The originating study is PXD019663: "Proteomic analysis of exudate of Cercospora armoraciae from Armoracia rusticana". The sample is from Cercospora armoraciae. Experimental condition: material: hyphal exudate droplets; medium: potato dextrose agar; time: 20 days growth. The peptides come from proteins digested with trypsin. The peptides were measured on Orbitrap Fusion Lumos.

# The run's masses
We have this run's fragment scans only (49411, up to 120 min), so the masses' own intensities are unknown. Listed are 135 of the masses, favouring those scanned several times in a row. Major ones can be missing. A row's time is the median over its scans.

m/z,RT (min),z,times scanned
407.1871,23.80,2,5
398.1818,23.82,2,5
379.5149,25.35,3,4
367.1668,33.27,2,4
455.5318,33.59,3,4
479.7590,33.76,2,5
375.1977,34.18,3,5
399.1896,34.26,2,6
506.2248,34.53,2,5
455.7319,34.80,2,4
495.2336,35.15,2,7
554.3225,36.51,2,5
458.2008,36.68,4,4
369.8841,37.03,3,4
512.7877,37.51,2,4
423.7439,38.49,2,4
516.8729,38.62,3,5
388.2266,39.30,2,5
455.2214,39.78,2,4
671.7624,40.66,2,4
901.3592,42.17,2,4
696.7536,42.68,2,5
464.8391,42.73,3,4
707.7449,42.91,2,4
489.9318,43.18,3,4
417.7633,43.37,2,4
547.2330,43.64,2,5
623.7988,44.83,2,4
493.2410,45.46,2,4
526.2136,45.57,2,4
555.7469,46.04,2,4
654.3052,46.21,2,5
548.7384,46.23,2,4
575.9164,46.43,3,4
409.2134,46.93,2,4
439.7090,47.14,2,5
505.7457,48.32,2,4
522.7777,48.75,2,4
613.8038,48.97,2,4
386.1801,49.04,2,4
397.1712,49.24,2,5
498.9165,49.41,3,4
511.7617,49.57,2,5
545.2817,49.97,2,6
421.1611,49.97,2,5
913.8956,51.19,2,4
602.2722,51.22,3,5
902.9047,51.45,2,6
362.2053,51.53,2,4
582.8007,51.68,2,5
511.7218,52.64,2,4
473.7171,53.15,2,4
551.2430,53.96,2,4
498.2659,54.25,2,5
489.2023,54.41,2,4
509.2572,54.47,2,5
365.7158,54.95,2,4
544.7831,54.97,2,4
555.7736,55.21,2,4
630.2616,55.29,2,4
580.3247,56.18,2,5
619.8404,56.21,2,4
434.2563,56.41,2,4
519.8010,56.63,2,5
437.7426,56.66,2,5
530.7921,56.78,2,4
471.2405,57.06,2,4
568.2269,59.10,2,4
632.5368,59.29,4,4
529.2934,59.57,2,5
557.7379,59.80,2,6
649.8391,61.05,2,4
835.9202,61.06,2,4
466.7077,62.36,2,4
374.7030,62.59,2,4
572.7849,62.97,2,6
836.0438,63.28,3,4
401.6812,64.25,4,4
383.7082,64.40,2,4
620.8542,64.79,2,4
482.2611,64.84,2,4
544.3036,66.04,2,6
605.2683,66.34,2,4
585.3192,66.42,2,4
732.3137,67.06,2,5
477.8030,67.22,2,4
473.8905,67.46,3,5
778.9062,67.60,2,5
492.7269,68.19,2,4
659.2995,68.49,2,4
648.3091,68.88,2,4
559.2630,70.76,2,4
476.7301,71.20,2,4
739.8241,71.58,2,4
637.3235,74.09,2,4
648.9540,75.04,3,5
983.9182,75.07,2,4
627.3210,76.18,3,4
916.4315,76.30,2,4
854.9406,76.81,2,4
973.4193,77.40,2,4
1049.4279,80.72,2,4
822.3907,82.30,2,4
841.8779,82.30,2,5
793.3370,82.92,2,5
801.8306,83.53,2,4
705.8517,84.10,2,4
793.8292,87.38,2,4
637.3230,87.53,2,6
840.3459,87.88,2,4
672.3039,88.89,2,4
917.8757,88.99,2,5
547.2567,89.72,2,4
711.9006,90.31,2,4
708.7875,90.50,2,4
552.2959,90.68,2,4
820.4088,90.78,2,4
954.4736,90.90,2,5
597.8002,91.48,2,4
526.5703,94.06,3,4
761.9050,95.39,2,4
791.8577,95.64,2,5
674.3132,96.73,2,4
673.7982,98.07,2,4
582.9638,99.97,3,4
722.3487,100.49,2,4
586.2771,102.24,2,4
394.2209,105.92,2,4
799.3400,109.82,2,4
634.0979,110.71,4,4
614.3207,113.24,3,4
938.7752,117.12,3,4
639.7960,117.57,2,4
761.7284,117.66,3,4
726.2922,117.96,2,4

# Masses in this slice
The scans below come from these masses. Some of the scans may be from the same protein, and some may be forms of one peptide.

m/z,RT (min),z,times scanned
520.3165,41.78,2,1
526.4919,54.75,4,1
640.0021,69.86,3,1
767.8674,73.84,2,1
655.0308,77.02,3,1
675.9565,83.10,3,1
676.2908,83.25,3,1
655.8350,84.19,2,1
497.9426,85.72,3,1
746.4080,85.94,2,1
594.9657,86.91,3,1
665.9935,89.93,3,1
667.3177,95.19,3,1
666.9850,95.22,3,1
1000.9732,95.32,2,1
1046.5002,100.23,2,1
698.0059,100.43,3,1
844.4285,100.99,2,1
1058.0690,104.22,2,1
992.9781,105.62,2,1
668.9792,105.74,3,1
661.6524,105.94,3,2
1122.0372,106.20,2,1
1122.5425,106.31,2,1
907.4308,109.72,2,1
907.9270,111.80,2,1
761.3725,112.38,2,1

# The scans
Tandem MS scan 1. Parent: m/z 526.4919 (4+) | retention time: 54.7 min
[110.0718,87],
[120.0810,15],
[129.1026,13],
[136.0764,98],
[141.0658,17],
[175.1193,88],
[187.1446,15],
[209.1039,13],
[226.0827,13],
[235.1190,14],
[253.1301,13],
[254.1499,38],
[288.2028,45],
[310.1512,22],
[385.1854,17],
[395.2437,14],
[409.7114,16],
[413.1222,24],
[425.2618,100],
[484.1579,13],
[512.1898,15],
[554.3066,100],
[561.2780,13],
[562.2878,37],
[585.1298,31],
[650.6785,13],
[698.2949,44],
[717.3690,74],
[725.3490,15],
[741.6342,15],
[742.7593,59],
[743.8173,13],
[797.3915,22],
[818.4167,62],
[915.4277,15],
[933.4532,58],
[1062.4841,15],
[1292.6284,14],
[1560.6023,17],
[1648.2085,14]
Peptide call: LTAHC[Carbamidomethyl]DVNQEDTYEHIR picked at isotope +2, very high
Ion assignments: H immonium 110.0718 | Y immonium 136.0764 | y1 175.1193 | a2 187.1446 | internal-AH 209.1039 | y2 288.2028 | internal-TAH 310.1512 | y6^2 409.7114 | internal-HC[Carbamidomethyl]D 413.1222 | y3 425.2618 | internal-AHC[Carbamidomethyl]D 484.1579 | internal-HC[Carbamidomethyl]DV 512.1898 | y4 554.3066 | b6 698.2949 | y5 717.3690 | y6 818.4167 | y7-H2O 915.4277 | y7 933.4532 | y8 1062.4841

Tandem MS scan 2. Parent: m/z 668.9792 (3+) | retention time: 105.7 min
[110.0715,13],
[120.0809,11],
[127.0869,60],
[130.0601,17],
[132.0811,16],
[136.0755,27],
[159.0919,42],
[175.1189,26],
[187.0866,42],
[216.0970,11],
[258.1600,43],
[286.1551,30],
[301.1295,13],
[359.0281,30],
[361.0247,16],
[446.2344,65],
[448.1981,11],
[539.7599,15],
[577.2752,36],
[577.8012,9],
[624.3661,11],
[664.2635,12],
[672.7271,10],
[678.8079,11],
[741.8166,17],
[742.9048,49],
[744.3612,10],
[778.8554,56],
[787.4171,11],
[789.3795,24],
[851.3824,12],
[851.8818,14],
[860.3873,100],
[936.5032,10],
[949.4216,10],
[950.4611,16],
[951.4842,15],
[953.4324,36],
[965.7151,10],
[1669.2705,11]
Peptide call: VWYSLYDLQTHMPSSR with a sodium ion in place of a proton (+21.982 Da); the site is not settled, high
Ion assignments: H immonium 110.0715 | Y immonium 136.0755 | W immonium 159.0919 | y1 175.1189 | a2 258.1600 | b2 286.1551 | y4 446.2344 | y5 577.2752 | y11^2 678.8079 | y13^2 778.8554 | y14-H2O^2 851.3824 | y14-NH3^2 851.8818 | y14^2 860.3873 | b7 949.4216 | y15^2 953.4324

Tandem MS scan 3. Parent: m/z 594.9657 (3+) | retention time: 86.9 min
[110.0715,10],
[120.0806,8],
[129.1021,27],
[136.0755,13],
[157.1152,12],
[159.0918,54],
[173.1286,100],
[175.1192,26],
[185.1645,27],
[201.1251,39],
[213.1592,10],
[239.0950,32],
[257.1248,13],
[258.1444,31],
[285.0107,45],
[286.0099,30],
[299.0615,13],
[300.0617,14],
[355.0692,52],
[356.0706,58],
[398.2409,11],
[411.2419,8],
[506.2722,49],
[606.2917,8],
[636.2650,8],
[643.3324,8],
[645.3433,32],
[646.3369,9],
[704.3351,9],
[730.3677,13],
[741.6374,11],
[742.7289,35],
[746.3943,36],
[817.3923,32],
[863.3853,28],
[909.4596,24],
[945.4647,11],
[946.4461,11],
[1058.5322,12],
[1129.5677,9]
Peptide call: TVGVLGSGSDYTSFVHR picked at isotope +1, high
Ion assignments: H immonium 110.0715 | F immonium 120.0806 | Y immonium 136.0755 | a2 173.1286 | y1 175.1192 | b2 201.1251 | b3 258.1444 | y3 411.2419 | y5 645.3433 | y13-H2O^2 704.3351 | y6 746.3943 | y7 909.4596

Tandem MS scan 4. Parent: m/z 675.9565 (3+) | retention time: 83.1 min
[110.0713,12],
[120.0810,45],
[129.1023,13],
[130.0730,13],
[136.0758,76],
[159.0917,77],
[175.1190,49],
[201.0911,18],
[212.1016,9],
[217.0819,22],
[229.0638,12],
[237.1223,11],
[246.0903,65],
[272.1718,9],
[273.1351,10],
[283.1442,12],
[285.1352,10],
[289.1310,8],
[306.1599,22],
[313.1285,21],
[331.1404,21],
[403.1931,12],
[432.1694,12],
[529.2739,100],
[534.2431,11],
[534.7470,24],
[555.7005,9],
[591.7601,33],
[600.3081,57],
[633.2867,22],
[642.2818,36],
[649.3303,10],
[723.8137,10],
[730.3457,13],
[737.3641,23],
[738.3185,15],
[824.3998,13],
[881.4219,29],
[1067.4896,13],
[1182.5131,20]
Peptide call: MNWFYTN[Deamidated]GEGSHAPAGER picked at isotope +1, high
Ion assignments: H immonium 110.0713 | F immonium 120.0810 | Y immonium 136.0758 | W immonium 159.0917 | y1 175.1190 | internal-TN[Deamidated] 217.0819 | b2-NH3 229.0638 | b2 246.0903 | b3 432.1694 | y5 529.2739 | y11^2 534.2431 | y11^2 M+1 534.7470 | y12^2 591.7601 | y6 600.3081 | y13^2 642.2818 | y14^2 723.8137 | y7 737.3641 | y8 824.3998 | y9 881.4219 | y11 1067.4896 | y12 1182.5131

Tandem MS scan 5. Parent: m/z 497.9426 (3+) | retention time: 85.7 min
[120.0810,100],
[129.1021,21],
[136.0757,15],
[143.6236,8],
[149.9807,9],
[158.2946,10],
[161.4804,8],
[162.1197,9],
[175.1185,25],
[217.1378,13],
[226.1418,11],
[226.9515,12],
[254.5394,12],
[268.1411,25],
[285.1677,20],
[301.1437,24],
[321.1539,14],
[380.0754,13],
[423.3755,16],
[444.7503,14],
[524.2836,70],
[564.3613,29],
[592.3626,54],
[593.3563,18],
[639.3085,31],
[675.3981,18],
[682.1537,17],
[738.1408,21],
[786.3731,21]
Peptide call: QRPPILFDSVYR picked at isotope +1, very high
Ion assignments: F immonium 120.0810 | Y immonium 136.0757 | y1 175.1185 | b2-NH3 268.1411 | b2 285.1677 | y2-NH3 321.1539 | y4 524.2836 | a5 564.3613 | b5 592.3626 | y5 639.3085 | y6 786.3731

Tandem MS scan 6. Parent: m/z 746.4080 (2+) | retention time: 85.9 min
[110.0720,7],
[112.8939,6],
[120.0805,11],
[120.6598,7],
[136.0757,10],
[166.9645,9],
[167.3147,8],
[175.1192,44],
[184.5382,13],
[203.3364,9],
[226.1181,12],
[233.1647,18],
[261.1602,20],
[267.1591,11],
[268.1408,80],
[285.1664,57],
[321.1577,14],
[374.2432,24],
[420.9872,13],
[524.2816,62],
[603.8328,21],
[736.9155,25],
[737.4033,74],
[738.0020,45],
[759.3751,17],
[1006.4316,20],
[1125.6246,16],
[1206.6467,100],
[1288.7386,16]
Peptide call: QRPPILFDSVYR picked at isotope +1, moderate
Ion assignments: F immonium 120.0805 | Y immonium 136.0757 | y1 175.1192 | internal-LF-CO 233.1647 | internal-LF 261.1602 | b2-H2O 267.1591 | b2-NH3 268.1408 | b2 285.1664 | y2-NH3 321.1577 | internal-ILF 374.2432 | y4 524.2816 | y10^2 603.8328 | prec-NH3^2 737.4033 | y10 1206.6467

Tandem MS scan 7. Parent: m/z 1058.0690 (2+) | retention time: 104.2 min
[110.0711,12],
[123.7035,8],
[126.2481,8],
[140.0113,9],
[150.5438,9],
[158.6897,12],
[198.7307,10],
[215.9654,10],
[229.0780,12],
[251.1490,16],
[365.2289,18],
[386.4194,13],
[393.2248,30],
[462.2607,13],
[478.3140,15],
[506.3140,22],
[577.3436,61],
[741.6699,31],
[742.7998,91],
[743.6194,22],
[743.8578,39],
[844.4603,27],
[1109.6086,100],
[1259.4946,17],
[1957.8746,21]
Peptide call: LAAHLALAEDPPAPVWSLDK picked at isotope +1, high
Ion assignments: H immonium 110.0711 | a4 365.2289 | b4 393.2248 | y4 462.2607 | a5 478.3140 | b5 506.3140 | b6 577.3436 | y7 844.4603 | y10 1109.6086

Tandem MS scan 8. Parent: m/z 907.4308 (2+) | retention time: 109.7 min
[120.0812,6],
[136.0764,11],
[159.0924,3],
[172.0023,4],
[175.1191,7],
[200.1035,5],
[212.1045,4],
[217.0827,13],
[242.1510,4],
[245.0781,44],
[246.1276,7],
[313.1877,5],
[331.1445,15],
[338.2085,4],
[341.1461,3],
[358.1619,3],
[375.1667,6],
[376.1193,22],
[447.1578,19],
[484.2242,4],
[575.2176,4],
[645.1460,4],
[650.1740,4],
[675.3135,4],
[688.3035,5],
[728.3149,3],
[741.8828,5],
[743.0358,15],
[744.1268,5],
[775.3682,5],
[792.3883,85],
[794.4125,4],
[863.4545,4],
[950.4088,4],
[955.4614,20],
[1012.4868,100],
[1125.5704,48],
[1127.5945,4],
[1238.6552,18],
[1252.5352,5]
Peptide call: DEMAQLLGYPNYATAR picked at isotope +1, very high
Ion assignments: Y immonium 136.0764 | y1 175.1191 | internal-AQ 200.1035 | internal-PN 212.1045 | a2 217.0827 | internal-QL 242.1510 | b2 245.0781 | internal-AQL 313.1877 | internal-MAQ 331.1445 | internal-YPN 375.1667 | b3 376.1193 | b4 447.1578 | b5 575.2176 | b6 688.3035 | y7-NH3 775.3682 | y7 792.3883 | y8 955.4614 | y9 1012.4868 | y10 1125.5704 | y11 1238.6552

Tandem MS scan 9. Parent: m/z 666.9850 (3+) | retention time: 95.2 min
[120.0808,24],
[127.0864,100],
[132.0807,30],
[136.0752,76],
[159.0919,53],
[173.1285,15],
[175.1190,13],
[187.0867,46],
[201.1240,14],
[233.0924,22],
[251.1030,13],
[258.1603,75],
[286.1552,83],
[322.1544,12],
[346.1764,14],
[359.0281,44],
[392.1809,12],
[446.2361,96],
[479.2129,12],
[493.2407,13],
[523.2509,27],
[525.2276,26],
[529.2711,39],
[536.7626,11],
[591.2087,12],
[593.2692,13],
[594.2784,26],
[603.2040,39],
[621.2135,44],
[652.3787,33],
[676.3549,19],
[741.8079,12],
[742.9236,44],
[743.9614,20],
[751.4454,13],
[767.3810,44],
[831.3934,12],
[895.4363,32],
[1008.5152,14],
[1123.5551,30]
Relative to scan 2, the neutral mass is about 5.98 Da lighter. Recurring here: scan 2's b2, y1 and y4.
Peptide call: VWYSLYDLQTHM[Oxidation]PSSR, high
Ion assignments: Y immonium 136.0752 | W immonium 159.0919 | y1 175.1190 | a2 258.1603 | b2 286.1552 | internal-LYD 392.1809 | y4 446.2361 | internal-SLYD 479.2129 | y5-CH4SO 529.2711 | y9^2 536.7626 | y5 593.2692 | y10^2 594.2784 | y7-CH4SO 767.3810 | y8-CH4SO 895.4363 | y10-CH4SO 1123.5551

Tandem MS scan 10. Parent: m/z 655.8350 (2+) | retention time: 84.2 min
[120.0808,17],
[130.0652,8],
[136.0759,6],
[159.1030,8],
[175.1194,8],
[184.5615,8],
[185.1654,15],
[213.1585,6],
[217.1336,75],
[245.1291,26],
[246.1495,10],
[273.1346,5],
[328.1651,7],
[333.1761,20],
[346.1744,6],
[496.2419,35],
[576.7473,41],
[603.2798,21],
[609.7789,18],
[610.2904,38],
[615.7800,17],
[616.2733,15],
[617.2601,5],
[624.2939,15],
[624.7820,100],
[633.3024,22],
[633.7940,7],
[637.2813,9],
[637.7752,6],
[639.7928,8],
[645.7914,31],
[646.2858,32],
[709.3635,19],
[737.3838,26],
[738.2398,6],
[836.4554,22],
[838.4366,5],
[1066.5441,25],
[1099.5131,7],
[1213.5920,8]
Peptide call: PFTEVGALYGEK, very high
Ion assignments: F immonium 120.0808 | Y immonium 136.0759 | a2 217.1336 | b2 245.1291 | b3-H2O 328.1651 | y3 333.1761 | b3 346.1744 | y4 496.2419 | y7 737.3838 | y8 836.4554 | y10 1066.5441

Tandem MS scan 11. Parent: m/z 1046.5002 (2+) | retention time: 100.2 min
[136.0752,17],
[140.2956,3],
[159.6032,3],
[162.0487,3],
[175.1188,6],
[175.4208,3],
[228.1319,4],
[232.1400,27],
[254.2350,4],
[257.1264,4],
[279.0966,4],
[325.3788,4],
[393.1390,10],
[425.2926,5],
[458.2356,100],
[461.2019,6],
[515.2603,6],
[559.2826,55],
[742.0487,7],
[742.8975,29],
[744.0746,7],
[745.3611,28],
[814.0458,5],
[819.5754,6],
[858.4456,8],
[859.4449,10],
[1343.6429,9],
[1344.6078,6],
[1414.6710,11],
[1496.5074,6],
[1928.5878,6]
Peptide call: AVYDNLAN[Deamidated]EDKLWTPEGR, low; alternatively AVYDN[Deamidated]LANEDKLWTPEGR, low
Ion assignments (first sequence): Y immonium 136.0752 | y1 175.1188 | internal-NL 228.1319 | y2 232.1400 | internal-YD 279.0966 | internal-YDN 393.1390 | y4 458.2356 | y5 559.2826 | y6 745.3611 | y7 858.4456

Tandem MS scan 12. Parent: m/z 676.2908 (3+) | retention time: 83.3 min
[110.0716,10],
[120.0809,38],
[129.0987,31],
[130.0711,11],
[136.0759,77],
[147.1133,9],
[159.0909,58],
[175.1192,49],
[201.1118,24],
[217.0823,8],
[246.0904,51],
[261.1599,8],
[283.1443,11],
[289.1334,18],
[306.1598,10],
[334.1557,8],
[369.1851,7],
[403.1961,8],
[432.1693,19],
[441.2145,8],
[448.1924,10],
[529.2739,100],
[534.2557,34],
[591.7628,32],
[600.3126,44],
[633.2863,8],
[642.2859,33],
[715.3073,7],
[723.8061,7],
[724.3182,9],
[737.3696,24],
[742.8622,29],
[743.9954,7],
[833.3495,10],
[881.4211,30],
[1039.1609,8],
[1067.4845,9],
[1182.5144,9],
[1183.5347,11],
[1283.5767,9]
Peptide call: MNW[Oxidation]FYTNGDGSHAPAGER picked at isotope +1, low; alternatively M[Oxidation]NWFYTNGDGSHAPAGER picked at isotope +1, very low
Ion assignments (first sequence): H immonium 110.0716 | F immonium 120.0809 | Y immonium 136.0759 | W immonium 159.0909 | y1 175.1192 | b2 246.0904 | y7^2 369.1851 | y9^2 441.2145 | y5 529.2739 | y6 600.3126 | y7 737.3696 | b15^2 833.3495 | y9 881.4211

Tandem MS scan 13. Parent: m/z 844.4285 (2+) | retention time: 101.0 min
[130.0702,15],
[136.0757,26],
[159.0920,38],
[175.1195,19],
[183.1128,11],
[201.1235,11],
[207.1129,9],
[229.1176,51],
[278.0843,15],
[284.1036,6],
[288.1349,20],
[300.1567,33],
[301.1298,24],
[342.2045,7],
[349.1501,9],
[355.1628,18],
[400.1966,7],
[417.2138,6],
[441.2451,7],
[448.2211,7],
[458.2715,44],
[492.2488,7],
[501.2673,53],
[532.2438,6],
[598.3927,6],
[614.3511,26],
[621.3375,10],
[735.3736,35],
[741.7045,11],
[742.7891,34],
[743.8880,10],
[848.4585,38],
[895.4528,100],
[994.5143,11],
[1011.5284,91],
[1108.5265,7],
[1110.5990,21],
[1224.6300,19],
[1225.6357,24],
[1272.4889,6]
Peptide call: LDAYNVYLNYPVSR picked at isotope +1, very high
Ion assignments: Y immonium 136.0757 | y1 175.1195 | a2 201.1235 | b2 229.1176 | b3 300.1567 | internal-AYN 349.1501 | y4-NH3 441.2451 | internal-AYNV 448.2211 | y4 458.2715 | y5 621.3375 | y6 735.3736 | y7 848.4585 | y8-NH3 994.5143 | y8 1011.5284 | y9 1110.5990 | y10 1224.6300 | y10 M+1 1225.6357

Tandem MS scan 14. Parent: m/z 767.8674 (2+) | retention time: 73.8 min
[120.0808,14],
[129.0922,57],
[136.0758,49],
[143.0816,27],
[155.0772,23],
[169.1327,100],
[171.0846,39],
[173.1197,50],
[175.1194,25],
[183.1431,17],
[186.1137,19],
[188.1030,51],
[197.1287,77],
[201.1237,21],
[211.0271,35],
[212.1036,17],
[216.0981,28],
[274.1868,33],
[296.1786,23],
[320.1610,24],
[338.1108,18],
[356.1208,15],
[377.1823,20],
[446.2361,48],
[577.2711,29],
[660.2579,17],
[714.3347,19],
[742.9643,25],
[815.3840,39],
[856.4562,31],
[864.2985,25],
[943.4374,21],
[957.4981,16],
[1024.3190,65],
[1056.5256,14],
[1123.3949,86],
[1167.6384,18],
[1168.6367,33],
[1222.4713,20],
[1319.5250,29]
Relative to scan 2, the neutral mass is about 470.20 Da lighter. Recurring here: that scan's y1, y4 and y5.
Peptide call: SLYDLQTHMPSSR, very high
Ion assignments: Y immonium 136.0758 | y1 175.1194 | b2 201.1237 | y4 446.2361 | y5 577.2711 | y6 714.3347 | y7 815.3840 | y8 943.4374 | y9 1056.5256

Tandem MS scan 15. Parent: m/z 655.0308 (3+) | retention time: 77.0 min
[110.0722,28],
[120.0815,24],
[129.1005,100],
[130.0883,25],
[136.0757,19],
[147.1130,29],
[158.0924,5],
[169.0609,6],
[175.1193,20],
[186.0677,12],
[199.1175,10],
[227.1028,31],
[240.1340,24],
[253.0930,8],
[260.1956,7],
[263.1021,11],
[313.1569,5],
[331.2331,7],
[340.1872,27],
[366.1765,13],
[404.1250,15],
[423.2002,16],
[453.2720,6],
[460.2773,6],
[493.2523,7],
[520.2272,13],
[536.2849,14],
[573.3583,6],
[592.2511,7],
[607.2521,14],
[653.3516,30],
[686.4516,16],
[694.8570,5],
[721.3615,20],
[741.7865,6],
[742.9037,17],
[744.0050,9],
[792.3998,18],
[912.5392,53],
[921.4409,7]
Peptide call: IDHGLNAAEKPELIEAIK picked at isotope +2, very high
Ion assignments: H immonium 110.0722 | y1-H2O 129.1005 | y1-NH3 130.0883 | y1 147.1130 | internal-PE 227.1028 | internal-DH 253.0930 | y2 260.1956 | y3 331.2331 | internal-PEL 340.1872 | b3 366.1765 | b4 423.2002 | internal-PELI 453.2720 | y4 460.2773 | b5 536.2849 | y5 573.3583 | internal-PELIEA 653.3516 | y6 686.4516 | b13^2 694.8570 | b7 721.3615 | b8 792.3998 | y8 912.5392 | b9 921.4409

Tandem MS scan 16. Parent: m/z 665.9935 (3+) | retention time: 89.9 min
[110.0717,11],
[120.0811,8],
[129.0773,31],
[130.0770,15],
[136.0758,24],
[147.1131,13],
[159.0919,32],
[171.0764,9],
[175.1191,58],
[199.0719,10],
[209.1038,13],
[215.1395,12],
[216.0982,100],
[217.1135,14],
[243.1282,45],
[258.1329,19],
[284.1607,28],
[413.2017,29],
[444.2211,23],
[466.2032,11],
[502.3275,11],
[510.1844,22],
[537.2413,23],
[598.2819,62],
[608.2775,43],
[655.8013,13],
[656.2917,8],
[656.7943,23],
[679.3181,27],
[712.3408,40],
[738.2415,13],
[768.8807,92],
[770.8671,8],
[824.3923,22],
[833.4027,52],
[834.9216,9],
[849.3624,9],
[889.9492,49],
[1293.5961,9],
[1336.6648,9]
Peptide call: HAAEGAAAEQEWNQLLEK picked at isotope +1, high
Ion assignments: H immonium 110.0717 | y1 147.1131 | W immonium 159.0919 | b2 209.1038 | b5 466.2032 | y4 502.3275 | b6 537.2413 | b7 608.2775 | b8 679.3181

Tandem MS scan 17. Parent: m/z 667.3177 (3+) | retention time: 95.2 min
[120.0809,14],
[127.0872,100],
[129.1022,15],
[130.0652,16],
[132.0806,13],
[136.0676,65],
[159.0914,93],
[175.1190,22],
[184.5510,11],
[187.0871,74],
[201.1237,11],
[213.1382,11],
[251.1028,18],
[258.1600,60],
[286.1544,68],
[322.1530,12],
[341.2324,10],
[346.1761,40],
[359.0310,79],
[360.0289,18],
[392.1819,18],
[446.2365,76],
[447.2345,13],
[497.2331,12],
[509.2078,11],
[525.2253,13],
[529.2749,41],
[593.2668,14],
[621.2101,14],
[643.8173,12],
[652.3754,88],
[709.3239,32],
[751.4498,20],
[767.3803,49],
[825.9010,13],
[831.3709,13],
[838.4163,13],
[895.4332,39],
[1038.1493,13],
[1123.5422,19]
Peptide call: VWYSLYDLQTHM[Oxidation]PSSR picked at isotope +1, high
Ion assignments: W immonium 159.0914 | y1 175.1190 | a2 258.1600 | b2 286.1544 | internal-LYD 392.1819 | y4 446.2365 | y5-CH4SO 529.2749 | y5 593.2668 | y7-CH4SO 767.3803 | b13^2 825.9010 | y7 831.3709 | y8-CH4SO 895.4332 | y10-CH4SO 1123.5422

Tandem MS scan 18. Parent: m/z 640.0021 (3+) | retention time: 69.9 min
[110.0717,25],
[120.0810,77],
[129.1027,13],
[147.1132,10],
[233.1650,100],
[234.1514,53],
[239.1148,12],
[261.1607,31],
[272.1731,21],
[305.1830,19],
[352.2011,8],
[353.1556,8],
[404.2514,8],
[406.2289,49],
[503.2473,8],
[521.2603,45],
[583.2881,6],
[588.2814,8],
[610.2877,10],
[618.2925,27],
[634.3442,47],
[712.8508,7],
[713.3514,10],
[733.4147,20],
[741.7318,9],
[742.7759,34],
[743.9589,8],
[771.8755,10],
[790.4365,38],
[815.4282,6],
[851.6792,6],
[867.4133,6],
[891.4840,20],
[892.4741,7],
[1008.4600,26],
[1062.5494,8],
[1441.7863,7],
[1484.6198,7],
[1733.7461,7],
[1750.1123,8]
Peptide call: IFLTHNQGNTGVLDTASK picked at isotope +2, very high
Ion assignments: H immonium 110.0717 | F immonium 120.0810 | y1-H2O 129.1027 | y1 147.1132 | a2 233.1650 | internal-TH 239.1148 | b2 261.1607 | y3 305.1830 | internal-LTH 352.2011 | y4 406.2289 | y5-H2O 503.2473 | y5 521.2603 | b11-H2O^2 583.2881 | y6 634.3442 | y14-NH3^2 712.8508 | y14-NH3^2 M+1 713.3514 | y7 733.4147 | y15^2 771.8755 | y8 790.4365 | y9 891.4840 | y11 1062.5494

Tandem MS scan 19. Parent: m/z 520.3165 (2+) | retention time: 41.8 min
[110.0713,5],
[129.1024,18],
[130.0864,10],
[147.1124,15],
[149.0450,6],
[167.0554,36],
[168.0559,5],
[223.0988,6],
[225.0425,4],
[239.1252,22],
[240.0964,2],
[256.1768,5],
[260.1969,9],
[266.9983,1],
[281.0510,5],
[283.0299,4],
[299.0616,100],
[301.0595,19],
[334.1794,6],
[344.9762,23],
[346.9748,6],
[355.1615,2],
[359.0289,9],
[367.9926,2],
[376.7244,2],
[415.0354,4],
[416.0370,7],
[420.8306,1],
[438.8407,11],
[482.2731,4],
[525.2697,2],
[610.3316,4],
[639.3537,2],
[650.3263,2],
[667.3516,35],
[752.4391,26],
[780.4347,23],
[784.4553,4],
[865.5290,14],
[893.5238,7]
Peptide call: VRPEQGILK, very high
Ion assignments: y1-H2O 129.1024 | y1-NH3 130.0864 | y1 147.1124 | b2 256.1768 | y2 260.1969 | b6^2 334.1794 | internal-PEQ 355.1615 | b4 482.2731 | internal-PEQGI 525.2697 | b5 610.3316 | a6 639.3537 | b6-NH3 650.3263 | b6 667.3516 | a7 752.4391 | b7 780.4347 | y7 784.4553 | a8 865.5290 | b8 893.5238

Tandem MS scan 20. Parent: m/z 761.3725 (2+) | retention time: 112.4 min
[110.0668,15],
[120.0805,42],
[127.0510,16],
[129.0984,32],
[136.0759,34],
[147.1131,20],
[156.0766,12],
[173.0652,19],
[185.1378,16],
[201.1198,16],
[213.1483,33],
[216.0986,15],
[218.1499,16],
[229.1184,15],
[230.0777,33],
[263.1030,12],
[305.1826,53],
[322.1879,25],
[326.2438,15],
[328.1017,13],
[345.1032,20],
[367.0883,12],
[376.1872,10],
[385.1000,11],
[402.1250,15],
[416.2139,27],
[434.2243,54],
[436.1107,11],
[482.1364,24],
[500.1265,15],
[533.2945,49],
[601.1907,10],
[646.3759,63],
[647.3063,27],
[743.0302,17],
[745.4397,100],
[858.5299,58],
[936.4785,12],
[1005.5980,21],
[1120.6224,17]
Peptide call: GN[Deamidated]NDDFIVLVESAK, high; alternatively GNN[Deamidated]DDFIVLVESAK, very low
Ion assignments (first sequence): F immonium 120.0805 | y1 147.1131 | y2-NH3 201.1198 | y2 218.1499 | internal-VE 229.1184 | internal-N[Deamidated]N 230.0777 | internal-DF 263.1030 | y3 305.1826 | internal-IVL 326.2438 | internal-N[Deamidated]ND 345.1032 | internal-DFI 376.1872 | b4-NH3 385.1000 | b4 402.1250 | y4-H2O 416.2139 | y4 434.2243 | b5-NH3 500.1265 | y5 533.2945 | y6 646.3759 | y7 745.4397 | y8 858.5299 | y9 1005.5980 | y10 1120.6224

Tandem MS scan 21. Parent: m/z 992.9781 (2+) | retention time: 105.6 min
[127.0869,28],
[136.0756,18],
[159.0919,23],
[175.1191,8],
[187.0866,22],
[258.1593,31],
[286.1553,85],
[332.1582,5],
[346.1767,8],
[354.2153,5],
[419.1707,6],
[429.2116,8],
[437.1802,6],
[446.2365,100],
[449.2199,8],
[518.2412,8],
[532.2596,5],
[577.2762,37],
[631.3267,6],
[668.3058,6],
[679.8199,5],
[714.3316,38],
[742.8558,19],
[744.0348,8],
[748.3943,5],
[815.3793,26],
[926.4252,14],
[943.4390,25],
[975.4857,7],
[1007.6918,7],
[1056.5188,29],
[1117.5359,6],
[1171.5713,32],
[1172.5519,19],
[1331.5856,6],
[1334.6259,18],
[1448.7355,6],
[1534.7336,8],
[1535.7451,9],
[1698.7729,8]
Peptide call: VWYSLYDLQTHMPSSR picked at isotope +2, very high
Ion assignments: Y immonium 136.0756 | W immonium 159.0919 | y1 175.1191 | a2 258.1593 | b2 286.1553 | y3-NH3 332.1582 | internal-WYS-H2O 419.1707 | y4-NH3 429.2116 | internal-WYS 437.1802 | y4 446.2365 | b3 449.2199 | b4-H2O 518.2412 | y5 577.2762 | b5-H2O 631.3267 | y6 714.3316 | y7 815.3793 | y8-NH3 926.4252 | y8 943.4390 | y9 1056.5188 | y10 1171.5713 | y11 1334.6259 | y13 1534.7336 | y13 M+1 1535.7451

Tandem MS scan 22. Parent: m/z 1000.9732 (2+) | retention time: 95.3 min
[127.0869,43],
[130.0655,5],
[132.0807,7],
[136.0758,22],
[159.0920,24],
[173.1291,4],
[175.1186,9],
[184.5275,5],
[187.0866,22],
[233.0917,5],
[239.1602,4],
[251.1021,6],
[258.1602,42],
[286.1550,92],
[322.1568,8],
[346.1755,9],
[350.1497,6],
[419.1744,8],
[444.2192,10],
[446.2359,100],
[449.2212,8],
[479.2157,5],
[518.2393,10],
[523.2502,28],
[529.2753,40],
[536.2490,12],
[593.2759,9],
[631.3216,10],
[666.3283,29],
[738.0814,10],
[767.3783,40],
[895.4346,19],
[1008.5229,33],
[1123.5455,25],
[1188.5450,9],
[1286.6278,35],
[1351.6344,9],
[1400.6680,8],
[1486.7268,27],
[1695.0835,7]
Peptide call: VWYSLYDLQTHM[Oxidation]PSSR picked at isotope +2, moderate
Ion assignments: Y immonium 136.0758 | W immonium 159.0920 | y1 175.1186 | internal-YS-H2O 233.0917 | internal-YS 251.1021 | a2 258.1602 | b2 286.1550 | internal-WY-CO 322.1568 | internal-WY 350.1497 | y4 446.2359 | b3 449.2212 | internal-SLYD 479.2157 | b4-H2O 518.2393 | y5-CH4SO 529.2753 | b4 536.2490 | y5 593.2759 | b5-H2O 631.3216 | y6-CH4SO 666.3283 | y7-CH4SO 767.3783 | y8-CH4SO 895.4346 | y9-CH4SO 1008.5229 | y10-CH4SO 1123.5455 | y13-CH4SO 1486.7268

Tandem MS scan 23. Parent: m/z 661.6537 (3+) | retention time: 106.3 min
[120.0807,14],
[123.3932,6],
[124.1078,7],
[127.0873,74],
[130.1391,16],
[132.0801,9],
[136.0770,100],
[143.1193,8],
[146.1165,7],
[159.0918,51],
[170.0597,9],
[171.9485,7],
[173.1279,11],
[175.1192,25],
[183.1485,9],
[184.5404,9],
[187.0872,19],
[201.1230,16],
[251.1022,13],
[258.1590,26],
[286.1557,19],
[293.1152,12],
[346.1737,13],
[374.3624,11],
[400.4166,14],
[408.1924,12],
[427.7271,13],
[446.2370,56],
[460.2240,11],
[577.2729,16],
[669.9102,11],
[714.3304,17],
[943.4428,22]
Compared with scan 9, the neutral mass is about 15.99 Da lighter. Shared peaks include scan 9's b2, y1 and y4. Moved by the same mass: that scan's y5 to 577.2729.
Peptide call: VWYSLYDLQTHMPSSR, high
Ion assignments: Y immonium 136.0770 | W immonium 159.0918 | internal-SL-CO 173.1279 | y1 175.1192 | internal-SL 201.1230 | internal-YS 251.1022 | a2 258.1590 | b2 286.1557 | y7^2 408.1924 | y4 446.2370 | y5 577.2729 | y6 714.3304 | y8 943.4428

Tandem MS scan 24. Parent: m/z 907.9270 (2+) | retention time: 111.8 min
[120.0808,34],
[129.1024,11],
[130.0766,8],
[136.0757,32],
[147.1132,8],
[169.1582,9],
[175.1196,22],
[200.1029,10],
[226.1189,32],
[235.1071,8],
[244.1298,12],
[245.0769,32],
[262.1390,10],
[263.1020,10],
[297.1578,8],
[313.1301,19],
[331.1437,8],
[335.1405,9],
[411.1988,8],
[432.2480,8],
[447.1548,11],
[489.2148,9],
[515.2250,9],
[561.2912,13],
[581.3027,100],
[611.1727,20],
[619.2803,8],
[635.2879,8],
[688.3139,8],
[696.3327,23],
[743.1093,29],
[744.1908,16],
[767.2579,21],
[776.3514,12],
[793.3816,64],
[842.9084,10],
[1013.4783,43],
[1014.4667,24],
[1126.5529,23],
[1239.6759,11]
Peptide call: no peptide assigned

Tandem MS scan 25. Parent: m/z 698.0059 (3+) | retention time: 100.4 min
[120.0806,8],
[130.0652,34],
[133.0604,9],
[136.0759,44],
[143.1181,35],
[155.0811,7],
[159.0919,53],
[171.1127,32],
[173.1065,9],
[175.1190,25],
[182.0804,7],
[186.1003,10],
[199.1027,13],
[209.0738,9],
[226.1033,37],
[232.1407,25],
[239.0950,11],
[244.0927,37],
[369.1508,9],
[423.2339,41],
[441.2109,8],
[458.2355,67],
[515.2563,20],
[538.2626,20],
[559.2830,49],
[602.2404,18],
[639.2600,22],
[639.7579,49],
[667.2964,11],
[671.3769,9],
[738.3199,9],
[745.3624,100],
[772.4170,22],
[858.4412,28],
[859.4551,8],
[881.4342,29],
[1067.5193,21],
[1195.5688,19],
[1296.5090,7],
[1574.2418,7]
Peptide call: AVYDN[Deamidated]LANEDKLWTPEGR, low; alternatively AVYDNLAN[Deamidated]EDKLWTPEGR, very low; alternatively AVYDNLANEDKLWTPEGR picked at isotope +1, very low
Ion assignments (first sequence): Y immonium 136.0759 | a2 143.1181 | W immonium 159.0919 | b2 171.1127 | y1 175.1190 | y2 232.1407 | internal-NE 244.0927 | y4-NH3 441.2109 | y4 458.2355 | y5 559.2830 | y6 745.3624 | y7 858.4412

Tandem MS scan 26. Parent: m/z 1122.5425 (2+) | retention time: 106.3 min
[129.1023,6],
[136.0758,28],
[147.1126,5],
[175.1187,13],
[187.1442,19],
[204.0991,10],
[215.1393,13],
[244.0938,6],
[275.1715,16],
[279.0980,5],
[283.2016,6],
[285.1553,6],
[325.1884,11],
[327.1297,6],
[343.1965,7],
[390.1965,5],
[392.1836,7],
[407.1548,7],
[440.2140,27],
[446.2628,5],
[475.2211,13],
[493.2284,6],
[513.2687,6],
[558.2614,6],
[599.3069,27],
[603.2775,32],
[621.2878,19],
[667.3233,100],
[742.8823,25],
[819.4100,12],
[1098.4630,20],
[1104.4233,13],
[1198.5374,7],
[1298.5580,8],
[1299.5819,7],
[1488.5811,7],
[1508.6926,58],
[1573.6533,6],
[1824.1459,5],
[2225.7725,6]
Peptide call: TLYDAGIPITVNSDDPTYMR picked at isotope +2, high
Ion assignments: Y immonium 136.0758 | y1 175.1187 | a2 187.1442 | b2 215.1393 | internal-DAG 244.0938 | internal-YD 279.0980 | internal-LYD 392.1836 | internal-YDAG 407.1548 | b4-H2O 475.2211 | b4 493.2284 | b6-H2O 603.2775 | b6 621.2878 | y5 667.3233 | y9 1098.4630 | y11 1298.5580 | y13 1508.6926

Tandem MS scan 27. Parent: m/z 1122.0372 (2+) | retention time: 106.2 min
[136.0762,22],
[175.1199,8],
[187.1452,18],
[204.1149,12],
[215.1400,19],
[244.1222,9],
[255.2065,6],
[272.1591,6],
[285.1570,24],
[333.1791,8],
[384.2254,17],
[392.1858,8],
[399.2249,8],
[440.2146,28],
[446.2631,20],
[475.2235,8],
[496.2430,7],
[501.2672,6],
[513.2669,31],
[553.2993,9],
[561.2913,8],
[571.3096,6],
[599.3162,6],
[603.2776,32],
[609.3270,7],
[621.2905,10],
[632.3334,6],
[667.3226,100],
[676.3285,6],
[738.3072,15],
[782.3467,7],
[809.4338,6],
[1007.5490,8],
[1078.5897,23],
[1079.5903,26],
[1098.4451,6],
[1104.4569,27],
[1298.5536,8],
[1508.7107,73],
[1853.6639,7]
Peptide call: TLYDAGIPITVNSDDPTYMR picked at isotope +1, high
Ion assignments: Y immonium 136.0762 | y1 175.1199 | a2 187.1452 | b2 215.1400 | b4-H2O 475.2235 | b6-H2O 603.2776 | b6 621.2905 | y5 667.3226 | y6 782.3467 | y9 1098.4451 | y11 1298.5536 | y13 1508.7107

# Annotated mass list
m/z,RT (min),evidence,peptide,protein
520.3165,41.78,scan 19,VRPEQGILK,3-isopropylmalate dehydrogenase (A0A9P3CV82)
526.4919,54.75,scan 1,LTAHC[Carbamidomethyl]DVNQEDTYEHIR picked at isotope +2,Putative deaminase (A0A2G5HGU8)
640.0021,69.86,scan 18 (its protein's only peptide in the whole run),IFLTHNQGNTGVLDTASK picked at isotope +2,Ribosome maturation protein SDO1/SBDS N-terminal domain-containing protein (A0A9P3CJS2) (rests on one peptide)
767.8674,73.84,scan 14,SLYDLQTHMPSSR,Peptidase M3A/M3B catalytic domain-containing protein (A0A9P3CS63)
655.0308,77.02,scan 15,IDHGLNAAEKPELIEAIK picked at isotope +2,a variant or close relative of Putative deaminase (A0A2G5HGU8)
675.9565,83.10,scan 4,MNWFYTN[Deamidated]GEGSHAPAGER picked at isotope +1,Galactose oxidase (A0A2G5I3J6)
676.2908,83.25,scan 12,MNW[Oxidation]FYTNGDGSHAPAGER picked at isotope +1 (site uncertain),a variant or close relative of Galactose oxidase (A0A2G5I3J6)
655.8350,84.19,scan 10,PFTEVGALYGEK,"1,3-beta-glucanosyltransferase (A0A9P3C8A8)"
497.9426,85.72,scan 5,QRPPILFDSVYR picked at isotope +1,Putative deaminase (A0A2G5HGU8)
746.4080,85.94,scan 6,QRPPILFDSVYR picked at isotope +1 (uncertain),"Putative deaminase (A0A2G5HGU8), if the peptide is right"
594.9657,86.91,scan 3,TVGVLGSGSDYTSFVHR picked at isotope +1,Glutamate carboxypeptidase (A0A9P3FK23)
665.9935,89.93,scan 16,HAAEGAAAEQEWNQLLEK picked at isotope +1,Transketolase (A0A9P3CFI3)
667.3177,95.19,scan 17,VWYSLYDLQTHM[Oxidation]PSSR picked at isotope +1,Peptidase M3A/M3B catalytic domain-containing protein (A0A9P3CS63)
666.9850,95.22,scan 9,VWYSLYDLQTHM[Oxidation]PSSR,Peptidase M3A/M3B catalytic domain-containing protein (A0A9P3CS63)
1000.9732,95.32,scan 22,VWYSLYDLQTHM[Oxidation]PSSR picked at isotope +2 (uncertain),"Peptidase M3A/M3B catalytic domain-containing protein (A0A9P3CS63), if the peptide is right"
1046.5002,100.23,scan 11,AVYDNLAN[Deamidated]EDKLWTPEGR (uncertain),Peptidase M3A/M3B catalytic domain-containing protein (A0A9P3CS63)
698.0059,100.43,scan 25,AVYDN[Deamidated]LANEDKLWTPEGR (uncertain),Peptidase M3A/M3B catalytic domain-containing protein (A0A9P3CS63)
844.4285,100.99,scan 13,LDAYNVYLNYPVSR picked at isotope +1,Glutamate carboxypeptidase (A0A9P3FK23)
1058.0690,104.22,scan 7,LAAHLALAEDPPAPVWSLDK picked at isotope +1,3-isopropylmalate dehydrogenase (A0A9P3CV82)
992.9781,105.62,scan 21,VWYSLYDLQTHMPSSR picked at isotope +2,Peptidase M3A/M3B catalytic domain-containing protein (A0A9P3CS63)
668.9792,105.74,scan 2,VWYSLYDLQTHMPSSR + a sodium ion in place of a proton (+21.982 Da) (site open),Peptidase M3A/M3B catalytic domain-containing protein (A0A9P3CS63)
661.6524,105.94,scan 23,VWYSLYDLQTHMPSSR,Peptidase M3A/M3B catalytic domain-containing protein (A0A9P3CS63)
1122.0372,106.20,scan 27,TLYDAGIPITVNSDDPTYMR picked at isotope +1,Putative deaminase (A0A2G5HGU8)
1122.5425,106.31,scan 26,TLYDAGIPITVNSDDPTYMR picked at isotope +2,Putative deaminase (A0A2G5HGU8)
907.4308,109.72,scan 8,DEMAQLLGYPNYATAR picked at isotope +1,Peptidase M3A/M3B catalytic domain-containing protein (A0A9P3CS63)
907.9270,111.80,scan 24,unknown,-
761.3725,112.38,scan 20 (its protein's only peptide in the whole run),GN[Deamidated]NDDFIVLVESAK (site uncertain),Ribosome maturation protein SDO1/SBDS N-terminal domain-containing protein (A0A9P3CJS2) (rests on one peptide)

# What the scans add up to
- Scans 1, 5, 15, 26 and 27: 4 peptides of Putative deaminase (CB0940_09270, A0A2G5HGU8, Cercospora beticola) or of its close relatives. Scan 6 may belong here too.
- Scans 2, 8, 9, 11, 14, 17, 21, 23 and 25: 4 peptides of Peptidase M3A/M3B catalytic domain-containing protein (CKM354_000665100, A0A9P3CS63, Cercospora kikuchii). These scans cover residues 136-153, 281-296 and 595-610 of its 736 residues. Scan 22 may belong here too.
- Scans 3 and 13: 2 peptides of Glutamate carboxypeptidase (CKM354_000950600, A0A9P3FK23, Cercospora kikuchii). These scans cover residues 99-112 and 491-507 of its 712 residues.
- Scans 4 and 12: 2 peptides of Galactose oxidase (CB0940_03166, A0A2G5I3J6, Cercospora beticola) or of its close relatives.
- Scans 7 and 19: 2 peptides of 3-isopropylmalate dehydrogenase (CKM354_000947300, A0A9P3CV82, Cercospora kikuchii). These scans cover residues 86-94 and 172-191 of its 365 residues.
- Scans 18 and 20: 2 peptides of Ribosome maturation protein SDO1/SBDS N-terminal domain-containing protein (CKM354_000592600, A0A9P3CJS2, Cercospora kikuchii). These scans cover residues 14-27 and 49-66 of its 113 residues.